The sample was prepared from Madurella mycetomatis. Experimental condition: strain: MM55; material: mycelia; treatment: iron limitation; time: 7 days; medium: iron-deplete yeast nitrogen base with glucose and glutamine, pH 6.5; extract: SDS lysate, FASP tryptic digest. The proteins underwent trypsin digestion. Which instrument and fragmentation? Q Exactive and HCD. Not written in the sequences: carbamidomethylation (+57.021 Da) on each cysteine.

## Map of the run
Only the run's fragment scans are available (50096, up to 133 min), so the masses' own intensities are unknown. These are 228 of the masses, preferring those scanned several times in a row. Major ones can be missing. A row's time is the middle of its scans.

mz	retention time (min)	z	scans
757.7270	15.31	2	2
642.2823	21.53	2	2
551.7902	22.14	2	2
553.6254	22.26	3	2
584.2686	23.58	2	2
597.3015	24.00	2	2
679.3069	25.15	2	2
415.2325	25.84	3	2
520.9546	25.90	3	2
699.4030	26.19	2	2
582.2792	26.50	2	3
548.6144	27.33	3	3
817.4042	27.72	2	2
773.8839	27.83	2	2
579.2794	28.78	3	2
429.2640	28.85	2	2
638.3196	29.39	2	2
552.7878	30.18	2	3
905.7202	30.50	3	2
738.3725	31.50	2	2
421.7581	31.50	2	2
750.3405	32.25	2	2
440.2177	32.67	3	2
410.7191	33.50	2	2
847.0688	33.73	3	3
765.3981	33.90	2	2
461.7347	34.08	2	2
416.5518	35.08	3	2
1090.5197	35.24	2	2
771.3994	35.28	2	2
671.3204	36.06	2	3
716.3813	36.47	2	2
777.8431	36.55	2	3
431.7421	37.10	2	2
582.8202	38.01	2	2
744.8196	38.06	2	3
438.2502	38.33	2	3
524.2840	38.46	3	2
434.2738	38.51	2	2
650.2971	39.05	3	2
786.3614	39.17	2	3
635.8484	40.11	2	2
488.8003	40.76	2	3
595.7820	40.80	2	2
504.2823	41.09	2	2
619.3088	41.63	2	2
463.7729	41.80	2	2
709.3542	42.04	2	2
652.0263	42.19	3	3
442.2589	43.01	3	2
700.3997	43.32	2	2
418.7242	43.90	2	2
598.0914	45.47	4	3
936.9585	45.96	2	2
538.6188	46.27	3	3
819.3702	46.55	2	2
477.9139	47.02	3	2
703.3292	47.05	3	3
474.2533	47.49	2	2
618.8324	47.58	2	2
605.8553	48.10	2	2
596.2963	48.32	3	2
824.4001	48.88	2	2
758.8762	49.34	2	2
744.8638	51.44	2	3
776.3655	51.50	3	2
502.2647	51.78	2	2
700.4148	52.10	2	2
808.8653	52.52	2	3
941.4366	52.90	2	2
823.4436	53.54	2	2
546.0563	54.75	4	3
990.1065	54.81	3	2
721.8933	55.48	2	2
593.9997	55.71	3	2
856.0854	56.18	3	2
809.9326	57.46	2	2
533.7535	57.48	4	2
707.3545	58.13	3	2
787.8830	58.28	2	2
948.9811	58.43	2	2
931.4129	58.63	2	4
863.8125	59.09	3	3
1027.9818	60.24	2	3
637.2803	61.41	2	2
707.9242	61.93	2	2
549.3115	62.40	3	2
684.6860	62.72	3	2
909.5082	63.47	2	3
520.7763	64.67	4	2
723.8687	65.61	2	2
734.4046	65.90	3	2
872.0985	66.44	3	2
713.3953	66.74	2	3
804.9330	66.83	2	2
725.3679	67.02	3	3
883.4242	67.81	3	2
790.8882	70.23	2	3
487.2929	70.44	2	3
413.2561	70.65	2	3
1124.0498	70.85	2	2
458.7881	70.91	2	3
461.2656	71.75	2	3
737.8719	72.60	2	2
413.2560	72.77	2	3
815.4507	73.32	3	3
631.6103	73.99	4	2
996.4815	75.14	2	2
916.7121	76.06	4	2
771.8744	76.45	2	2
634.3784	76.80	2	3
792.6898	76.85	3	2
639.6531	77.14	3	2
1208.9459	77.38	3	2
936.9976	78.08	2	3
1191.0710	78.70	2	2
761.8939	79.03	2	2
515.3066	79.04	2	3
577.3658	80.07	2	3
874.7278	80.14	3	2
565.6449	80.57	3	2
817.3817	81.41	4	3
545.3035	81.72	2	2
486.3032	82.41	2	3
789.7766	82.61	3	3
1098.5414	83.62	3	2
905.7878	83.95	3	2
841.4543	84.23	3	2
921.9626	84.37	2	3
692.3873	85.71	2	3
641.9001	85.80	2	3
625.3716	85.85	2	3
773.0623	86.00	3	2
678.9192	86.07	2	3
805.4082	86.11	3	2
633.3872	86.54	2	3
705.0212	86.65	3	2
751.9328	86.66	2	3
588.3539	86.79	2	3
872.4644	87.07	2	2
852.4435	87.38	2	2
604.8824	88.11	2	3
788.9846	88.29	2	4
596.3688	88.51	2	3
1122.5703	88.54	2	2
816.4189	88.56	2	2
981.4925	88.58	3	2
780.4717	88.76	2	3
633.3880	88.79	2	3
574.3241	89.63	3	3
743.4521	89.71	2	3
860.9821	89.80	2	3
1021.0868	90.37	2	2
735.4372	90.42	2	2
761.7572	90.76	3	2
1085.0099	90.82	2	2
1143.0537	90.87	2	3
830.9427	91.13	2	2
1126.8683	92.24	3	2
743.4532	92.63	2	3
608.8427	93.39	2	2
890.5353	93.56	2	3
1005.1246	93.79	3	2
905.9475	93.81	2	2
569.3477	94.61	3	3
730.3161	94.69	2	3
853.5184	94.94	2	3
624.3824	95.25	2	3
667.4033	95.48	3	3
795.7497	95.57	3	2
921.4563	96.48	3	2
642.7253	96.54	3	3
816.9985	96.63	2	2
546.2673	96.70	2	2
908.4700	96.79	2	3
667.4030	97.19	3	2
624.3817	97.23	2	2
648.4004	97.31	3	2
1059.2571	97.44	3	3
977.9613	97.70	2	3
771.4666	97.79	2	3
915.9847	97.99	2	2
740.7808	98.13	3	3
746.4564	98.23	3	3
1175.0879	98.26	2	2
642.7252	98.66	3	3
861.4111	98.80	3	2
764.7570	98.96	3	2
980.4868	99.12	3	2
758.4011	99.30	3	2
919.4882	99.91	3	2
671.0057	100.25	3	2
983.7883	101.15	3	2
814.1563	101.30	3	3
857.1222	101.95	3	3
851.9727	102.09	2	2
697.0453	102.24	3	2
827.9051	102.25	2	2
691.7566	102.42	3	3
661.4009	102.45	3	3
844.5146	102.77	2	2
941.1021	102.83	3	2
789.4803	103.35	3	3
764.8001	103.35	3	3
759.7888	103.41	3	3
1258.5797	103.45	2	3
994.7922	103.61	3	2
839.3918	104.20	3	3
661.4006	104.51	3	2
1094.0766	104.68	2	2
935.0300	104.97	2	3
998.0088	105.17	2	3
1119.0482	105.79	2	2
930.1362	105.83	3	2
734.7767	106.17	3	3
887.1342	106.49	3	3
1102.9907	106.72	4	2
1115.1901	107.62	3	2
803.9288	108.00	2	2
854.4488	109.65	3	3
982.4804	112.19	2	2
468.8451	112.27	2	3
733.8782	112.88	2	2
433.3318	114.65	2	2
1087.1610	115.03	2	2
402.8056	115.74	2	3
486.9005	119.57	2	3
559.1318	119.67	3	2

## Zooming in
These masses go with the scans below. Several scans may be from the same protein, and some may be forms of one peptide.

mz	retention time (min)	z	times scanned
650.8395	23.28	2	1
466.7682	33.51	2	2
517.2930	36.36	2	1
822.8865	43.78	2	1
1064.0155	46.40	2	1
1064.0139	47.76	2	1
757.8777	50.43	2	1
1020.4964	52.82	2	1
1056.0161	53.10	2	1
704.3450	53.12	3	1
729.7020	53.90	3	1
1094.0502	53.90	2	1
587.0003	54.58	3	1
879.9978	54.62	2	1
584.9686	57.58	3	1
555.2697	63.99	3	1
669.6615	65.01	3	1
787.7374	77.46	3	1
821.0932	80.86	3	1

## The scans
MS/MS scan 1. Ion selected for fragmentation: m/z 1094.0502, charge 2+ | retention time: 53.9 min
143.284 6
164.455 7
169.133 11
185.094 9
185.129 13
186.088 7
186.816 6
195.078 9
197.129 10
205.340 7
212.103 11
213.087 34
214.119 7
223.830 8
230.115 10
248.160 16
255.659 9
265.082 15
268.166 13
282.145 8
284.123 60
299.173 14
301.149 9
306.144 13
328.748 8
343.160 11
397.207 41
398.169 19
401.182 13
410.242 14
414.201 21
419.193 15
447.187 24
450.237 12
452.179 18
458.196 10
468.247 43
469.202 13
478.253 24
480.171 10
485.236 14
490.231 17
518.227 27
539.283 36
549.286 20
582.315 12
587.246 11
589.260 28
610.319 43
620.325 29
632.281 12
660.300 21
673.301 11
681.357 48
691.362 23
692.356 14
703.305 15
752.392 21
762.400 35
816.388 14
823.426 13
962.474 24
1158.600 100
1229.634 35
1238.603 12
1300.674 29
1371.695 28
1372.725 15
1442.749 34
Top candidate: IANPDAYAAAAPVAEAAAATETK
Estimated probability: 99%
Ion assignments:
ion	m/z
y(2)	248.160
y(4)	478.253
y(5)	549.286
y(6)	620.325
y(7)	691.362
y(8)	762.400
y(10)	962.474
y(12)	1158.600
y(13)	1229.634
y(14)	1300.674
y(16)	1442.749
b(2)	185.129
b(3)	299.173
b(8)	816.388
b(3)-NH3	282.145
int(AAA)	214.119
int(APV)	268.166
int(PDA)	284.123
int(AYA)	306.144
int(AEAA)	343.160
int(PVAE)	397.207
int(ANPD)	398.169
int(PDAY)	447.187
int(PVAEA)	468.247
int(PDAYA)	518.227
int(PVAEAA)	539.283
int(PDAYAA)	589.260

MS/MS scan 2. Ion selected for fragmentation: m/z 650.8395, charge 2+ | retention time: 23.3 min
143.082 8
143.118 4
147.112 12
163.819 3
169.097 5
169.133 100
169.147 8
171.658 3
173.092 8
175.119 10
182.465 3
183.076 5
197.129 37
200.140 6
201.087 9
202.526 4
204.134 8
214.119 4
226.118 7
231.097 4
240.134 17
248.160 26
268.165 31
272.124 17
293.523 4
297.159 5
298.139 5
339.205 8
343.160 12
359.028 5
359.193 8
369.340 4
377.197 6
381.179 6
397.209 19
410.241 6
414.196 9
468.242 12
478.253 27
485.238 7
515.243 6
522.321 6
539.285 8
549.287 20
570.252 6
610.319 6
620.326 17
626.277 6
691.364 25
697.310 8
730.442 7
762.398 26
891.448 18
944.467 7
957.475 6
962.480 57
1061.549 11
Compared with scan 1, the neutral mass is about 886.42 Da lighter. The peaks in common include that scan's y(2), y(4), y(5), y(6), y(7), y(8) and y(10).
Top candidate: AAPVAEAAAATETK
Estimated probability: 99%
Ion assignments:
ion	m/z
y(1)	147.112
y(2)	248.160
y(3)	377.197
y(4)	478.253
y(5)	549.287
y(6)	620.326
y(7)	691.364
y(8)	762.398
y(9)	891.448
y(10)	962.480
y(11)	1061.549
b(2)	143.082
b(3)	240.134
b(4)	339.205
b(5)	410.241
b(6)	539.285
b(7)	610.319
y(3)-H2O	359.193
y(10)-H2O	944.467
int(AP)	169.097
int(PV-CO)	169.133
int(AT)	173.092
int(AE-H2O)	183.076
int(PV)	197.129
int(AE)	201.087
int(AAA)	214.119
int(TE)	231.097
int(APV)	268.165
int(AEA)	272.124
int(AEAA)	343.160
int(PVAE)	397.209

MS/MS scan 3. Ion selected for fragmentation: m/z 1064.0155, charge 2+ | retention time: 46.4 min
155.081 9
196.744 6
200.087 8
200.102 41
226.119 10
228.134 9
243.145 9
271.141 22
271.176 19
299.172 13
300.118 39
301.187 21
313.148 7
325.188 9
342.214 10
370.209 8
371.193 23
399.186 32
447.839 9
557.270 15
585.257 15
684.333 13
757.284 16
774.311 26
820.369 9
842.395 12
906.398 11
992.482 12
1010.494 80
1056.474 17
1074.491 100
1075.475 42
Top candidate: AGAVAPSDVWVPAGNTGM[Oxidation]EPGK
Estimated probability: 90%
Ion assignments:
ion	m/z
y(3)	301.187
y(9)	906.398
y(11)	1074.491
b(3)	200.102
b(4)	299.172
b(5)	370.209
y(9)-CH4SO	842.395
y(11)-CH4SO	1010.494
y(11)-H2O	1056.474
a(4)	271.176
a(5)	342.214
int(PAG)	226.119
int(GAV)	228.134
int(PSD)	300.118
int(VPAG)	325.188
int(PSDV)	399.186
int(PSDVWV)	684.333

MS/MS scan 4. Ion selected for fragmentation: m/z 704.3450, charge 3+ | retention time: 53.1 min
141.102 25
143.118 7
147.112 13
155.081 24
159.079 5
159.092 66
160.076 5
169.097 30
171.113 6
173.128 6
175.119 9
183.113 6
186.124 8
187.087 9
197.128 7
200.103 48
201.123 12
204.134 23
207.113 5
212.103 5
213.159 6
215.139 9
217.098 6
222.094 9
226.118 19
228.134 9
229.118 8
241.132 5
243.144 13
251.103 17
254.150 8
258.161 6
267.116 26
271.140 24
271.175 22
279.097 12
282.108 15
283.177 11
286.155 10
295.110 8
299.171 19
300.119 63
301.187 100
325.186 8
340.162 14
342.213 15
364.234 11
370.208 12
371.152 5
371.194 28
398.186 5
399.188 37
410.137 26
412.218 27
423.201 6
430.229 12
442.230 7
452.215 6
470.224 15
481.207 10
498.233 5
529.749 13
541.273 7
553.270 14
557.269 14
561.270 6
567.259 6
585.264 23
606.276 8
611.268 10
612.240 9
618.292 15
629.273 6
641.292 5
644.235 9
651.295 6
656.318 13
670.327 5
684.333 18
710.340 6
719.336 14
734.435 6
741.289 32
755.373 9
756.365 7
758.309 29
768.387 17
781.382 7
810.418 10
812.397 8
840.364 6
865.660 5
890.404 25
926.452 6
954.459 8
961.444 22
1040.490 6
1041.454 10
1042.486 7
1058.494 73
Against scan 3, the neutral mass is about 16.00 Da lighter. Shared peaks include that scan's b(3), b(4), b(5) and y(3). Moved by the same mass: that scan's y(9) to 890.404, y(11) to 1058.494.
Top candidate: AGAVAPSDVWVPAGNTGMEPGK
Estimated probability: 99%
Ion assignments:
ion	m/z
y(1)	147.112
y(2)	204.134
y(3)	301.187
y(4)	430.229
y(5)	561.270
y(6)	618.292
y(7)	719.336
y(9)	890.404
y(10)	961.444
y(11)	1058.494
y(11) 2+	529.749
b(3)	200.103
b(4)	299.171
b(5)	370.208
b(9)	768.387
b(10)	954.459
y(2)-H2O	186.124
y(3)-H2O	283.177
y(4)-H2O	412.218
y(11)-H2O	1040.490
a(4)	271.175
a(5)	342.213
int(PAG)	226.118
int(GAV)	228.134
int(PSD-H2O)	282.108
int(PSD)	300.119
int(VPAG)	325.186
int(PAGN)	340.162
int(PSDV)	399.188
int(PAGNTG)	498.233
int(PSDVW)	585.264
int(PSDVWV)	684.333
Imm-W	159.092

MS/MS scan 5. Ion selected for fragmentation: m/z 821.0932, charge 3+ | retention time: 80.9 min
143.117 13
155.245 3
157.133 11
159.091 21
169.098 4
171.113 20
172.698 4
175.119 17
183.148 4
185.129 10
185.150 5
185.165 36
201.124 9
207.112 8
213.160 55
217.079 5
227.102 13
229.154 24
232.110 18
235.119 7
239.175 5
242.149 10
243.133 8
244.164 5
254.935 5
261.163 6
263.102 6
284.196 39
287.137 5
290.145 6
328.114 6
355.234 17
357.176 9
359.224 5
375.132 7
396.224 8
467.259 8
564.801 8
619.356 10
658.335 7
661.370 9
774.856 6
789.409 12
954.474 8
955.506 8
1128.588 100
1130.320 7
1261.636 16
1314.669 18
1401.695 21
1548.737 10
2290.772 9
Top candidate: VLAVAIETDFSWPEIEELKDR at M+1
Estimated probability: 90%
Ion assignments:
ion	m/z
y(1)	175.119
y(2)	290.145
y(6)	789.409
y(9)	1128.588
y(9) 2+	564.801
y(10)	1314.669
y(11)	1401.695
b(2)	213.160
b(3)	284.196
a(2)	185.165
int(AV-CO)	143.117
int(LA-CO)	157.133
int(AV)	171.113
int(LA)	185.129
int(TD)	217.079
int(PE)	227.102
int(AVA)	242.149
int(IE)	243.133
int(DF)	263.102
int(LAVA)	355.234
Imm-W	159.091

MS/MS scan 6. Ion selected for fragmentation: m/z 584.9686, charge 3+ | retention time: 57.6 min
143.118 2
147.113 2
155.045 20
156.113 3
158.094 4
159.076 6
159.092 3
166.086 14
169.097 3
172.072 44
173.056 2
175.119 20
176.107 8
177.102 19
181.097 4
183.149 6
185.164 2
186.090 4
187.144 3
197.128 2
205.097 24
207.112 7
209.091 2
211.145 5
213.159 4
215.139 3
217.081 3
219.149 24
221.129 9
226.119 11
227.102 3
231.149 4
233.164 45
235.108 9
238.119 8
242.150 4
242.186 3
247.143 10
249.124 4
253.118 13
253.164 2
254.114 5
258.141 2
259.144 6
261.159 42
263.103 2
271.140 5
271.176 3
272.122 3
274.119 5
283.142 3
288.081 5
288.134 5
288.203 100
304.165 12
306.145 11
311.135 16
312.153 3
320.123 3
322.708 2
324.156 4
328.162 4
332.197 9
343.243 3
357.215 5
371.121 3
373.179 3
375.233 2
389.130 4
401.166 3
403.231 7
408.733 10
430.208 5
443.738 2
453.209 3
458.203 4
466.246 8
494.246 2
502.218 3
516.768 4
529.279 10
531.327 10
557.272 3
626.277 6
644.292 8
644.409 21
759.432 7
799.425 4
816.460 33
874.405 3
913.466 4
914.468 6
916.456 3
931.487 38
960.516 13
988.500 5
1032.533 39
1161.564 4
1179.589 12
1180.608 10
Top candidate: GNVGFVFTN[Deamidated]GDLKDIR
Estimated probability: 99%
Ion assignments:
ion	m/z
y(1)	175.119
y(2)	288.203
y(3)	403.231
y(4)	531.327
y(5)	644.409
y(5) 2+	322.708
y(6)	759.432
y(7)	816.460
y(7) 2+	408.733
y(8)	931.487
y(8) 2+	466.246
y(9)	1032.533
y(9) 2+	516.768
b(2)	172.072
b(3)	271.140
b(4)	328.162
y(1)-NH3	158.094
y(2)-NH3	271.176
y(7)-NH3	799.425
y(8)-H2O	913.466
b(2)-NH3	155.045
b(3)-NH3	254.114
b(4)-NH3	311.135
b(5)-NH3	458.203
b(6)-NH3	557.272
int(N[Deamidated]G)	173.056
int(GF-CO)	177.102
int(GF)	205.097
int(TN[Deamidated])	217.081
int(FV-CO)	219.149
int(FT-CO)	221.129
int(LK)	242.186
int(FV)	247.143
int(FT)	249.124
int(N[Deamidated]GD)	288.081
int(VGF)	304.165
int(DLK)	357.215
int(TN[Deamidated]GD)	389.130
int(N[Deamidated]GDL)	401.166

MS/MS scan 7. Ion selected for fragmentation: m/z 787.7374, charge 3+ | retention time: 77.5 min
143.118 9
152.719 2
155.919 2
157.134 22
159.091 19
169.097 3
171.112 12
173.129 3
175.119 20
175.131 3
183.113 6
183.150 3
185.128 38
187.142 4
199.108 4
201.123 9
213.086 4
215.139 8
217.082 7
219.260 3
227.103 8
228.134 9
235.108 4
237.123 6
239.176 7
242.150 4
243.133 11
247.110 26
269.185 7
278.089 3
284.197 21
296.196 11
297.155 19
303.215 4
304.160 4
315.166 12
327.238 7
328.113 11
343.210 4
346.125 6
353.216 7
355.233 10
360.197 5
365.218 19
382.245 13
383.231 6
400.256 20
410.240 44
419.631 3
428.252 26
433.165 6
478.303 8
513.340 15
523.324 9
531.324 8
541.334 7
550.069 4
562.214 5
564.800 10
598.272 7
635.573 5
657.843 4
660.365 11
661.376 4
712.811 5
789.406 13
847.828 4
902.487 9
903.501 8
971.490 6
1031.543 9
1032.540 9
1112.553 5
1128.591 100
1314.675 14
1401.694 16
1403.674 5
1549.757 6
Top candidate: LAVAIETDFSWPEIEELKDR
Estimated probability: 99%
Ion assignments:
ion	m/z
y(1)	175.119
y(4)	531.324
y(5)	660.365
y(6)	789.406
y(7)	902.487
y(8)	1031.543
y(9)	1128.591
y(9) 2+	564.800
y(10)	1314.675
y(10) 2+	657.843
y(11)	1401.694
b(2)	185.128
b(3)	284.197
b(4)	355.233
a(2)	157.134
a(4)	327.238
int(AVA)	242.150
int(ETD-H2O)	328.113
int(ETD)	346.125
int(PEIEE)	598.272
Imm-W	159.091
y(8) 13C	1032.540

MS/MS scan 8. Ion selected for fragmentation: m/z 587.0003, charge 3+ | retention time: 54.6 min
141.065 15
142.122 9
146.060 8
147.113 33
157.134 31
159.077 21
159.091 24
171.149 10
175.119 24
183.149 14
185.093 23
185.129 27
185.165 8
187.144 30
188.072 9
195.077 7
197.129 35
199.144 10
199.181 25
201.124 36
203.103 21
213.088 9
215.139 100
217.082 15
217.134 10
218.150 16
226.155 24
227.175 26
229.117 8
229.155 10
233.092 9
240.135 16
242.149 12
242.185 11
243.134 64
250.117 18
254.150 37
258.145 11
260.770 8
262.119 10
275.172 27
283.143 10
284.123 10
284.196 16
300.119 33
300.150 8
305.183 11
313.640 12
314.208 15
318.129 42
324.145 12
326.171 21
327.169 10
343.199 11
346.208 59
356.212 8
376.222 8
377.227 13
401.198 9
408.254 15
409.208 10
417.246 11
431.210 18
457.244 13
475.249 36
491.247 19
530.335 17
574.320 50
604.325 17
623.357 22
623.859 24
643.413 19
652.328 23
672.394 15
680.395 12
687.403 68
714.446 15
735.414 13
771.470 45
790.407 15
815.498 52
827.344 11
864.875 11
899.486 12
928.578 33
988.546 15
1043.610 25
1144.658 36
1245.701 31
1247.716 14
Top candidate: GTIEITTDLKLVEAGAK
Estimated probability: 99%
Ion assignments:
ion	m/z
y(1)	147.113
y(2)	218.150
y(3)	275.172
y(4)	346.208
y(5)	475.249
y(6)	574.320
y(7)	687.403
y(8)	815.498
y(8) 2+	408.254
y(9)	928.578
y(10)	1043.610
y(11)	1144.658
y(12)	1245.701
y(12) 2+	623.357
b(2)	159.077
y(2)-NH3	201.124
y(3)-NH3	258.145
y(5)-H2O	457.244
y(14)-H2O 2+	735.414
b(2)-H2O	141.065
b(3)-H2O	254.150
int(TTD-H2O)	300.119
int(TTD)	318.129
y(12) 2+ 13C	623.859

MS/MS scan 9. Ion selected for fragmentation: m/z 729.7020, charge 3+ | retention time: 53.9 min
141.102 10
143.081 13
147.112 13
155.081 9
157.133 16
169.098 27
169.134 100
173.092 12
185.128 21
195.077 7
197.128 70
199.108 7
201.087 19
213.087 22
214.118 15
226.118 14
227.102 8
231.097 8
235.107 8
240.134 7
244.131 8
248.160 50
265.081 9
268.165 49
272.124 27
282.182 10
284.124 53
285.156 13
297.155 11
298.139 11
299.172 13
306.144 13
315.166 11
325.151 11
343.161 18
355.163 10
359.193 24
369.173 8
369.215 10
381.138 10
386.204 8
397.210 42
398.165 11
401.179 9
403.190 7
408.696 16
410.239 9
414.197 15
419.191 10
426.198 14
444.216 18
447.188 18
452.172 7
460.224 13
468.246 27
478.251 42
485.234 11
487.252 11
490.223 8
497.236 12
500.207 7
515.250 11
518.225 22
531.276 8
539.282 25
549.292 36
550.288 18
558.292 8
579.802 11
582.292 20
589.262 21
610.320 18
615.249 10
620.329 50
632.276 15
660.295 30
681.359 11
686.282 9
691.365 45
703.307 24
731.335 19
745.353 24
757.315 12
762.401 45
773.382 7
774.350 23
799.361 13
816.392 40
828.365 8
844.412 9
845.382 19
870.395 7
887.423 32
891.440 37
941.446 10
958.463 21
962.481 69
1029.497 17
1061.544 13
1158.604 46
Same neutral mass as scan 1, at another charge and at about the same time. Recurring here: that scan's y(2), y(4), y(5), y(6), y(7), y(8), y(10) and y(12).
Top candidate: IANPDAYAAAAPVAEAAAATETK
Estimated probability: 99%
Ion assignments:
ion	m/z
y(1)	147.112
y(2)	248.160
y(4)	478.251
y(5)	549.292
y(6)	620.329
y(7)	691.365
y(8)	762.401
y(9)	891.440
y(10)	962.481
y(11)	1061.544
y(11) 2+	531.276
y(12)	1158.604
y(12) 2+	579.802
b(2)	185.128
b(3)	299.172
b(6)	582.292
b(7)	745.353
b(8)	816.392
b(9)	887.423
b(10)	958.463
b(11)	1029.497
y(3)-H2O	359.193
b(8)-NH3	799.361
b(9)-NH3	870.395
b(10)-NH3	941.446
a(2)	157.133
int(AAA)	214.118
int(AAT-H2O)	226.118
int(AAP)	240.134
int(AAT)	244.131
int(APV)	268.165
int(AEA)	272.124
int(PDA)	284.124
int(AAAA)	285.156
int(AYA)	306.144
int(AAAT)	315.166
int(AEAA)	343.161
int(PVAE)	397.210
int(ANPD)	398.165
int(PDAY)	447.188
int(PVAEA)	468.246
int(PDAYA)	518.225
int(PVAEAA)	539.282
int(PDAYAA)	589.262

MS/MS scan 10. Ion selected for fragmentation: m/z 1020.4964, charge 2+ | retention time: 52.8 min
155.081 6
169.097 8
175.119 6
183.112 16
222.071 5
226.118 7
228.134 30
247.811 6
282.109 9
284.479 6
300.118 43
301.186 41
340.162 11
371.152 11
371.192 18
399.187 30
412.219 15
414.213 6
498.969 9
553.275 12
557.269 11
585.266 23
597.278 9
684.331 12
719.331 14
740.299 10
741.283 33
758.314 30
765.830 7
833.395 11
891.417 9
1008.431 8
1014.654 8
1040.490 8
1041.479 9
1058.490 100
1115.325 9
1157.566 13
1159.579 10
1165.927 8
Against scan 4, the neutral mass is about 71.03 Da lighter. Recurring here: scan 4's y(3), y(7) and y(11). Shifted by that mass: scan 4's b(4) to 228.134 (b(3) here).
Top candidate: GAVAPSDVWVPAGNTGMEPGK
Estimated probability: 90%
Ion assignments:
ion	m/z
y(3)	301.186
y(7)	719.331
y(8)	833.395
y(11)	1058.490
y(12)	1157.566
b(3)	228.134
y(4)-H2O	412.219
y(11)-H2O	1040.490
y(11)-NH3	1041.479
int(PAG)	226.118
int(PSD-H2O)	282.109
int(PSD)	300.118
int(PAGN)	340.162
int(PSDV)	399.187
int(PSDVW)	585.266
int(PSDVWV)	684.331

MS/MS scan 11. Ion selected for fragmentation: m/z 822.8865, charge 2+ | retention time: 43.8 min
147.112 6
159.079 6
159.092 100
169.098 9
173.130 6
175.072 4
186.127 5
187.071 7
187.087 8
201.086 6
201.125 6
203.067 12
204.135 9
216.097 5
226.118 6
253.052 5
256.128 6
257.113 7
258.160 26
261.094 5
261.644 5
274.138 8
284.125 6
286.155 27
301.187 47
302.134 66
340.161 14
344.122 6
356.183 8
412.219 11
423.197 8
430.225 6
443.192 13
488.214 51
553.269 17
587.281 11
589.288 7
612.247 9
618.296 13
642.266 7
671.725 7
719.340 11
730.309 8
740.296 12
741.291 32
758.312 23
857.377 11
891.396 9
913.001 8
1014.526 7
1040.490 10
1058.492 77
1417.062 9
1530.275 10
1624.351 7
Relative to scan 10, the neutral mass is about 395.22 Da lighter. Shared peaks include that scan's y(3), y(7) and y(11).
Top candidate: SDVWVPAGNTGMEPGK
Estimated probability: 99%
Ion assignments:
ion	m/z
y(1)	147.112
y(2)	204.135
y(3)	301.187
y(4)	430.225
y(6)	618.296
y(7)	719.340
y(11)	1058.492
b(2)	203.067
b(3)	302.134
b(4)	488.214
b(5)	587.281
y(4)-H2O	412.219
y(11)-H2O	1040.490
b(3)-H2O	284.125
a(2)	175.072
a(3)	274.138
int(PA)	169.098
int(NT)	216.097
int(PAG)	226.118
int(VW-CO)	258.160
int(VW)	286.155
int(PAGN)	340.161
Imm-W	159.092

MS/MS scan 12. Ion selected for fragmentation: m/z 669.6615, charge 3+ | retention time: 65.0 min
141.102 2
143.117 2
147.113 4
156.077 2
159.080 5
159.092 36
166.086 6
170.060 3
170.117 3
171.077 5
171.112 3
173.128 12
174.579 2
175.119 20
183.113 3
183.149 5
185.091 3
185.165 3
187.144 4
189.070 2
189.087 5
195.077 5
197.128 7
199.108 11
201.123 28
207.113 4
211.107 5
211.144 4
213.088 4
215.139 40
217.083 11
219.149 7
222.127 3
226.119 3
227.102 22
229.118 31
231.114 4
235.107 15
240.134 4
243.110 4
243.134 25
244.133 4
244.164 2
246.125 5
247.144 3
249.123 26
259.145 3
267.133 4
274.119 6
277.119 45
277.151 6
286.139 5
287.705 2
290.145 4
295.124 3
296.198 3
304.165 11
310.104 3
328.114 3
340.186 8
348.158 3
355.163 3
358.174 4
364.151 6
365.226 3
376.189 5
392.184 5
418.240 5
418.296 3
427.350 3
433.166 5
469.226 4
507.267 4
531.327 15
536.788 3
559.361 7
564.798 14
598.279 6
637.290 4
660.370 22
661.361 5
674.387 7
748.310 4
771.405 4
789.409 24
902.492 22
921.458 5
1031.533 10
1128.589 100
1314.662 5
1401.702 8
Against scan 7, the neutral mass is about 354.23 Da lighter. Recurring here: that scan's y(5), y(6), y(7), y(8), y(9), y(9) 2+, y(10) and y(11).
Top candidate: IETDFSWPEIEELKDR
Estimated probability: 99%
Ion assignments:
ion	m/z
y(1)	175.119
y(2)	290.145
y(3)	418.240
y(4)	531.327
y(5)	660.370
y(6)	789.409
y(7)	902.492
y(8)	1031.533
y(9)	1128.589
y(9) 2+	564.798
y(10)	1314.662
y(11)	1401.702
b(2)	243.134
y(6)-H2O	771.405
y(8)-H2O 2+	507.267
a(2)	215.139
int(TD-CO)	189.087
int(PE-CO)	199.108
int(FS-CO)	207.113
int(TD)	217.083
int(PE)	227.102
int(FS)	235.107
int(SW-CO)	246.125
int(SW)	274.119
int(PEI)	340.186
int(TDF)	364.151
int(PEIE)	469.226
Imm-W	159.092

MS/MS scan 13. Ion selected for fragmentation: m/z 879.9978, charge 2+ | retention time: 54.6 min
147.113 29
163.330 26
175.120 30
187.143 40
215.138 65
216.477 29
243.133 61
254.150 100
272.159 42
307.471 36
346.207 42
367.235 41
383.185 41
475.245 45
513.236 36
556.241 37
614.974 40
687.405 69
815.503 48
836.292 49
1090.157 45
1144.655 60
Same neutral mass as scan 8, in a different charge state and at about the same time. The peaks in common include scan 8's y(1), y(4), y(5), y(7), y(8) and y(11).
Top candidate: GTIEITTDLKLVEAGAK
Estimated probability: 90%
Ion assignments:
ion	m/z
y(1)	147.113
y(4)	346.207
y(5)	475.245
y(7)	687.405
y(8)	815.503
y(11)	1144.655
b(3)	272.159
b(3)-H2O	254.150
int(TI-CO)	187.143
int(TI)	215.138
int(IE)	243.133

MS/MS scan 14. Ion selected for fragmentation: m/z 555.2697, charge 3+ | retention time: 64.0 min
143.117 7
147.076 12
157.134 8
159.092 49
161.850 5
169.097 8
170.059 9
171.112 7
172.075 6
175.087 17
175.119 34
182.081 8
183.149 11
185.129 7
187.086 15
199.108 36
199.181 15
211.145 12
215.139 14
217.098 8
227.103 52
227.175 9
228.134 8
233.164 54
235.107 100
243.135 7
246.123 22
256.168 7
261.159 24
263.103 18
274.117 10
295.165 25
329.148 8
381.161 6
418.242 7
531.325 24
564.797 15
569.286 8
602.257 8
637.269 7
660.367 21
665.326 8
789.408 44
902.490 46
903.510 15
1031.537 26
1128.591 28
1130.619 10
Compared with scan 12, the neutral mass is about 343.18 Da lighter. Recurring here: that scan's y(3), y(4), y(5), y(6), y(7), y(8), y(9) and y(9) 2+.
Top candidate: DFSWPEIEELKDR
Estimated probability: 99%
Ion assignments:
ion	m/z
y(1)	175.119
y(3)	418.242
y(4)	531.325
y(5)	660.367
y(6)	789.408
y(7)	902.490
y(8)	1031.537
y(9)	1128.591
y(9) 2+	564.797
b(2)	263.103
a(2)	235.107
int(PE-CO)	199.108
int(EI-CO)	215.139
int(PE)	227.103
int(EI)	243.135
int(SW-CO)	246.123
int(SW)	274.117
Imm-W	159.092

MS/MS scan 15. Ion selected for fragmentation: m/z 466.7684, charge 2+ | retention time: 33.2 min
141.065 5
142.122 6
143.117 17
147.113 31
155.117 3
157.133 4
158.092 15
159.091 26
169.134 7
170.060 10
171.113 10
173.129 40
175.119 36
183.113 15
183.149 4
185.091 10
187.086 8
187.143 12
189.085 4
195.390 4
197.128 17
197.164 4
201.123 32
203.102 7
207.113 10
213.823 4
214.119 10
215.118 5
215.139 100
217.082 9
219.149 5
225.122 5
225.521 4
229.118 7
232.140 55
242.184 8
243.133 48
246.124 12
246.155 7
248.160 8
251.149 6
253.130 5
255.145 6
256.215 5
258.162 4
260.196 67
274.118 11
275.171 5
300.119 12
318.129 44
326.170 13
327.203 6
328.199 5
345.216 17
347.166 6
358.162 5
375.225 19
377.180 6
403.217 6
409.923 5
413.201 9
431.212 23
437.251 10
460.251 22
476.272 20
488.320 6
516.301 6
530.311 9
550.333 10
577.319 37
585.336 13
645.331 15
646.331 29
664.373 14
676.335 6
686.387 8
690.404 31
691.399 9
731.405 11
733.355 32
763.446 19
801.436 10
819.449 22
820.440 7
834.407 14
Top candidate: IEITTDLK
Estimated probability: 99%
Ion assignments:
ion	m/z
y(1)	147.113
y(2)	260.196
y(3)	375.225
y(4)	476.272
y(5)	577.319
y(6)	690.404
y(7)	819.449
b(2)	243.133
y(7)-H2O	801.436
b(2)-H2O	225.122
a(2)	215.139
int(TTD-H2O)	300.119
int(TTD)	318.129
int(ITTD)	431.212

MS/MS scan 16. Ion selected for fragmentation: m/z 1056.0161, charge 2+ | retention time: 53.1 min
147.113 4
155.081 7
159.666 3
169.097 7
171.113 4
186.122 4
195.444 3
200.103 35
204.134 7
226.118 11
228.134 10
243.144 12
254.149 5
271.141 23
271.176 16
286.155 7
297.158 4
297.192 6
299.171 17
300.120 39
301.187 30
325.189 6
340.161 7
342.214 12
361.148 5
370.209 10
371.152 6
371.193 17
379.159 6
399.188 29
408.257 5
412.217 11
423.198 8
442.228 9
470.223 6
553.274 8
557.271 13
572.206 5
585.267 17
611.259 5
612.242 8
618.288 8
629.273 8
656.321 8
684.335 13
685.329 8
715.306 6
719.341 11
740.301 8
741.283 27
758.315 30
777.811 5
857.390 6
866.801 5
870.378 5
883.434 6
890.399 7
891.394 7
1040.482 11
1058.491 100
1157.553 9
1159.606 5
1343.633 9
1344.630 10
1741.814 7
Same neutral mass as scan 4, at another charge and at about the same time. The peaks in common include scan 4's b(5), y(1), y(2), y(3), y(6), y(7), y(9) and y(11).
Top candidate: AGAVAPSDVWVPAGNTGMEPGK
Estimated probability: 99%
Ion assignments:
ion	m/z
y(1)	147.113
y(2)	204.134
y(3)	301.187
y(6)	618.288
y(7)	719.341
y(9)	890.399
y(11)	1058.491
y(12)	1157.553
y(13)	1343.633
y(17)	1741.814
b(3)	200.103
b(4)	299.171
b(5)	370.209
y(2)-H2O	186.122
y(4)-H2O	412.217
y(11)-H2O	1040.482
a(4)	271.176
a(5)	342.214
int(PAG)	226.118
int(GAV)	228.134
int(PSD)	300.120
int(VPAG)	325.189
int(PAGN)	340.161
int(PSDV)	399.188
int(PSDVW)	585.267
int(PSDVWV)	684.335
y(9) 13C	891.394
y(13) 13C	1344.630

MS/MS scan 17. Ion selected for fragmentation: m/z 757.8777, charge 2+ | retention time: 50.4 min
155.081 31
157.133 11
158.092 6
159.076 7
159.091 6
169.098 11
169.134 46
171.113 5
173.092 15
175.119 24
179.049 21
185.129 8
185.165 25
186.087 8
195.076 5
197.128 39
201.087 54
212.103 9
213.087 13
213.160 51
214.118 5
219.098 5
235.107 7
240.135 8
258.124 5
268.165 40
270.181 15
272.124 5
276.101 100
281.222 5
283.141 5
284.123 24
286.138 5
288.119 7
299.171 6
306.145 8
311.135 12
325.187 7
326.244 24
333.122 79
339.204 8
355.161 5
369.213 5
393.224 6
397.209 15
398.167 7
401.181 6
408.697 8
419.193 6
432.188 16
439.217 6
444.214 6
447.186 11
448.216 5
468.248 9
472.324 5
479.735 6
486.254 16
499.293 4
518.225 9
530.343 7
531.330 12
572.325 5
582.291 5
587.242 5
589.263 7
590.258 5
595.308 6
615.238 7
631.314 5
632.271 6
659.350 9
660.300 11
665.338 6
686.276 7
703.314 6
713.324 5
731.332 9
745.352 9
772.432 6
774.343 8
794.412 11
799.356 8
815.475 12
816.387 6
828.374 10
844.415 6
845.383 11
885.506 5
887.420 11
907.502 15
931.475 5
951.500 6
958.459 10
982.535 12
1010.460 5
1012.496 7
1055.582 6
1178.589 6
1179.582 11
Against scan 9, the neutral mass is about 672.34 Da lighter. The peaks in common include scan 9's b(2), b(3), b(6), b(7), b(8), b(9) and b(10). Moved by the same mass: that scan's y(9) to 219.098 (y(2) here), y(12) to 486.254 (y(5) here).
Top candidate: IANPDAYAAAAPVAEA
Estimated probability: 90%
Ion assignments:
ion	m/z
y(2)	219.098
y(5)	486.254
b(2)	185.129
b(3)	299.171
b(6)	582.291
b(7)	745.352
b(8)	816.387
b(9)	887.420
b(10)	958.459
y(2)-H2O	201.087
y(3)-H2O	272.124
y(5)-H2O	468.248
b(8)-NH3	799.356
a(2)	157.133

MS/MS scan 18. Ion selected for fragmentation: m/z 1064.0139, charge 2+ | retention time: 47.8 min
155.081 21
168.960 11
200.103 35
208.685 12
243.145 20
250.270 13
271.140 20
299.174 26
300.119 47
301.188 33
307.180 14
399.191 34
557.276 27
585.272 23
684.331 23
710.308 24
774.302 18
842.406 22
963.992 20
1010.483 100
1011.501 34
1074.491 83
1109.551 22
Same precursor as scan 3. Shared peaks include scan 3's b(3), b(4), y(3) and y(11).
Top candidate: AGAVAPSDVWVPAGNTGM[Oxidation]EPGK
Estimated probability: 60%
Ion assignments:
ion	m/z
y(3)	301.188
y(11)	1074.491
b(3)	200.103
b(4)	299.174
y(9)-CH4SO	842.406
y(11)-CH4SO	1010.483
int(PSD)	300.119
int(PSDVWV)	684.331

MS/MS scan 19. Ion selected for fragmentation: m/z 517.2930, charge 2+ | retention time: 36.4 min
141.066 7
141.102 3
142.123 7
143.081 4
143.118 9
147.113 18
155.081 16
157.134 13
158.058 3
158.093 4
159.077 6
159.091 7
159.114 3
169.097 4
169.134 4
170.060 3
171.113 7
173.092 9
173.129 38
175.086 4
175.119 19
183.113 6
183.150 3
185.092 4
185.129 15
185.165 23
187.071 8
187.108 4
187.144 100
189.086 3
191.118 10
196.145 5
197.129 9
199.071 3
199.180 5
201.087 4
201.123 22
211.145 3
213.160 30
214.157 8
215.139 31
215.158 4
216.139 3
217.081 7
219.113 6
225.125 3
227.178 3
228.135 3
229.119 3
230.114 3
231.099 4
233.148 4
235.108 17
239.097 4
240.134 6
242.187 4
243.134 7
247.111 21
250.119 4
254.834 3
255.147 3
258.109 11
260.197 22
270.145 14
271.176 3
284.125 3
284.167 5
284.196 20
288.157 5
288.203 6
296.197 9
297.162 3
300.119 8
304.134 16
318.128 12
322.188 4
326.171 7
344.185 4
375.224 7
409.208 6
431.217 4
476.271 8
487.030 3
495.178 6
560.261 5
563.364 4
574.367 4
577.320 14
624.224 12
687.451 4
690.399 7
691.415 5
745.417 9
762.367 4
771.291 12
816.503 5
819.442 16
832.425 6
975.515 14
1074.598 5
Compared with scan 15, the neutral mass is about 101.05 Da heavier. Shared peaks include scan 15's y(1), y(2), y(3), y(4), y(5), y(6) and y(7). Moved by the same mass: that scan's b(2) to 344.185 (b(3) here).
Top candidate: TIEITTDLK
Estimated probability: 99%
Ion assignments:
ion	m/z
y(1)	147.113
y(2)	260.197
y(3)	375.224
y(4)	476.271
y(5)	577.320
y(6)	690.399
y(7)	819.442
b(2)	215.139
b(3)	344.185
y(2)-H2O	242.187
b(2)-H2O	197.129
b(3)-H2O	326.171
a(2)	187.144
int(TTD-H2O)	300.119
int(TTD)	318.128
int(ITTD)	431.217

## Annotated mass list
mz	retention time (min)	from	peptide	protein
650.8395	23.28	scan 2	AAPVAEAAAATETK	60S acidic ribosomal protein P0 (A0A175VXJ7)
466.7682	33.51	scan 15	IEITTDLK	60S acidic ribosomal protein P0 (A0A175VXJ7)
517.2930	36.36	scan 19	TIEITTDLK	60S acidic ribosomal protein P0 (A0A175VXJ7)
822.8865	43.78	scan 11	SDVWVPAGNTGMEPGK	60S acidic ribosomal protein P0 (A0A175VXJ7)
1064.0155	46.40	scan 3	AGAVAPSDVWVPAGNTGM[Oxidation]EPGK	60S acidic ribosomal protein P0 (A0A175VXJ7)
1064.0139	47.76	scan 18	AGAVAPSDVWVPAGNTGM[Oxidation]EPGK (uncertain)	60S acidic ribosomal protein P0 (A0A175VXJ7), if the peptide is right
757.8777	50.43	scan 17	IANPDAYAAAAPVAEA	60S acidic ribosomal protein P0 (A0A175VXJ7)
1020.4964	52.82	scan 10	GAVAPSDVWVPAGNTGMEPGK	60S acidic ribosomal protein P0 (A0A175VXJ7)
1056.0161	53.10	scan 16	AGAVAPSDVWVPAGNTGMEPGK	60S acidic ribosomal protein P0 (A0A175VXJ7)
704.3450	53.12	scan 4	AGAVAPSDVWVPAGNTGMEPGK	60S acidic ribosomal protein P0 (A0A175VXJ7)
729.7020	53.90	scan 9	IANPDAYAAAAPVAEAAAATETK	60S acidic ribosomal protein P0 (A0A175VXJ7)
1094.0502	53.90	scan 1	IANPDAYAAAAPVAEAAAATETK	60S acidic ribosomal protein P0 (A0A175VXJ7)
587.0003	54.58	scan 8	GTIEITTDLKLVEAGAK	60S acidic ribosomal protein P0 (A0A175VXJ7)
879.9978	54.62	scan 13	GTIEITTDLKLVEAGAK	60S acidic ribosomal protein P0 (A0A175VXJ7)
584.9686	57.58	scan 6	GNVGFVFTN[Deamidated]GDLKDIR	60S acidic ribosomal protein P0 (A0A175VXJ7)
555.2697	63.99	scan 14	DFSWPEIEELKDR	60S acidic ribosomal protein P0 (A0A175VXJ7)
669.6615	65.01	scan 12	IETDFSWPEIEELKDR	60S acidic ribosomal protein P0 (A0A175VXJ7)
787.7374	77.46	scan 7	LAVAIETDFSWPEIEELKDR	60S acidic ribosomal protein P0 (A0A175VXJ7)
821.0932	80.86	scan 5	VLAVAIETDFSWPEIEELKDR at M+1	60S acidic ribosomal protein P0 (A0A175VXJ7)

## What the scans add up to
- Scans 1, 2, 3, 4, 5, 6, 7, 8, 9, 10, 11, 12, 13, 14, 15, 16, 17 and 19: 14 peptides of 60S acidic ribosomal protein P0 (MMYC01_207371, A0A175VXJ7). These scans cover residues 82-97, 111-132, 148-164 and 246-289 of its 311 residues. Scan 18 may belong here too.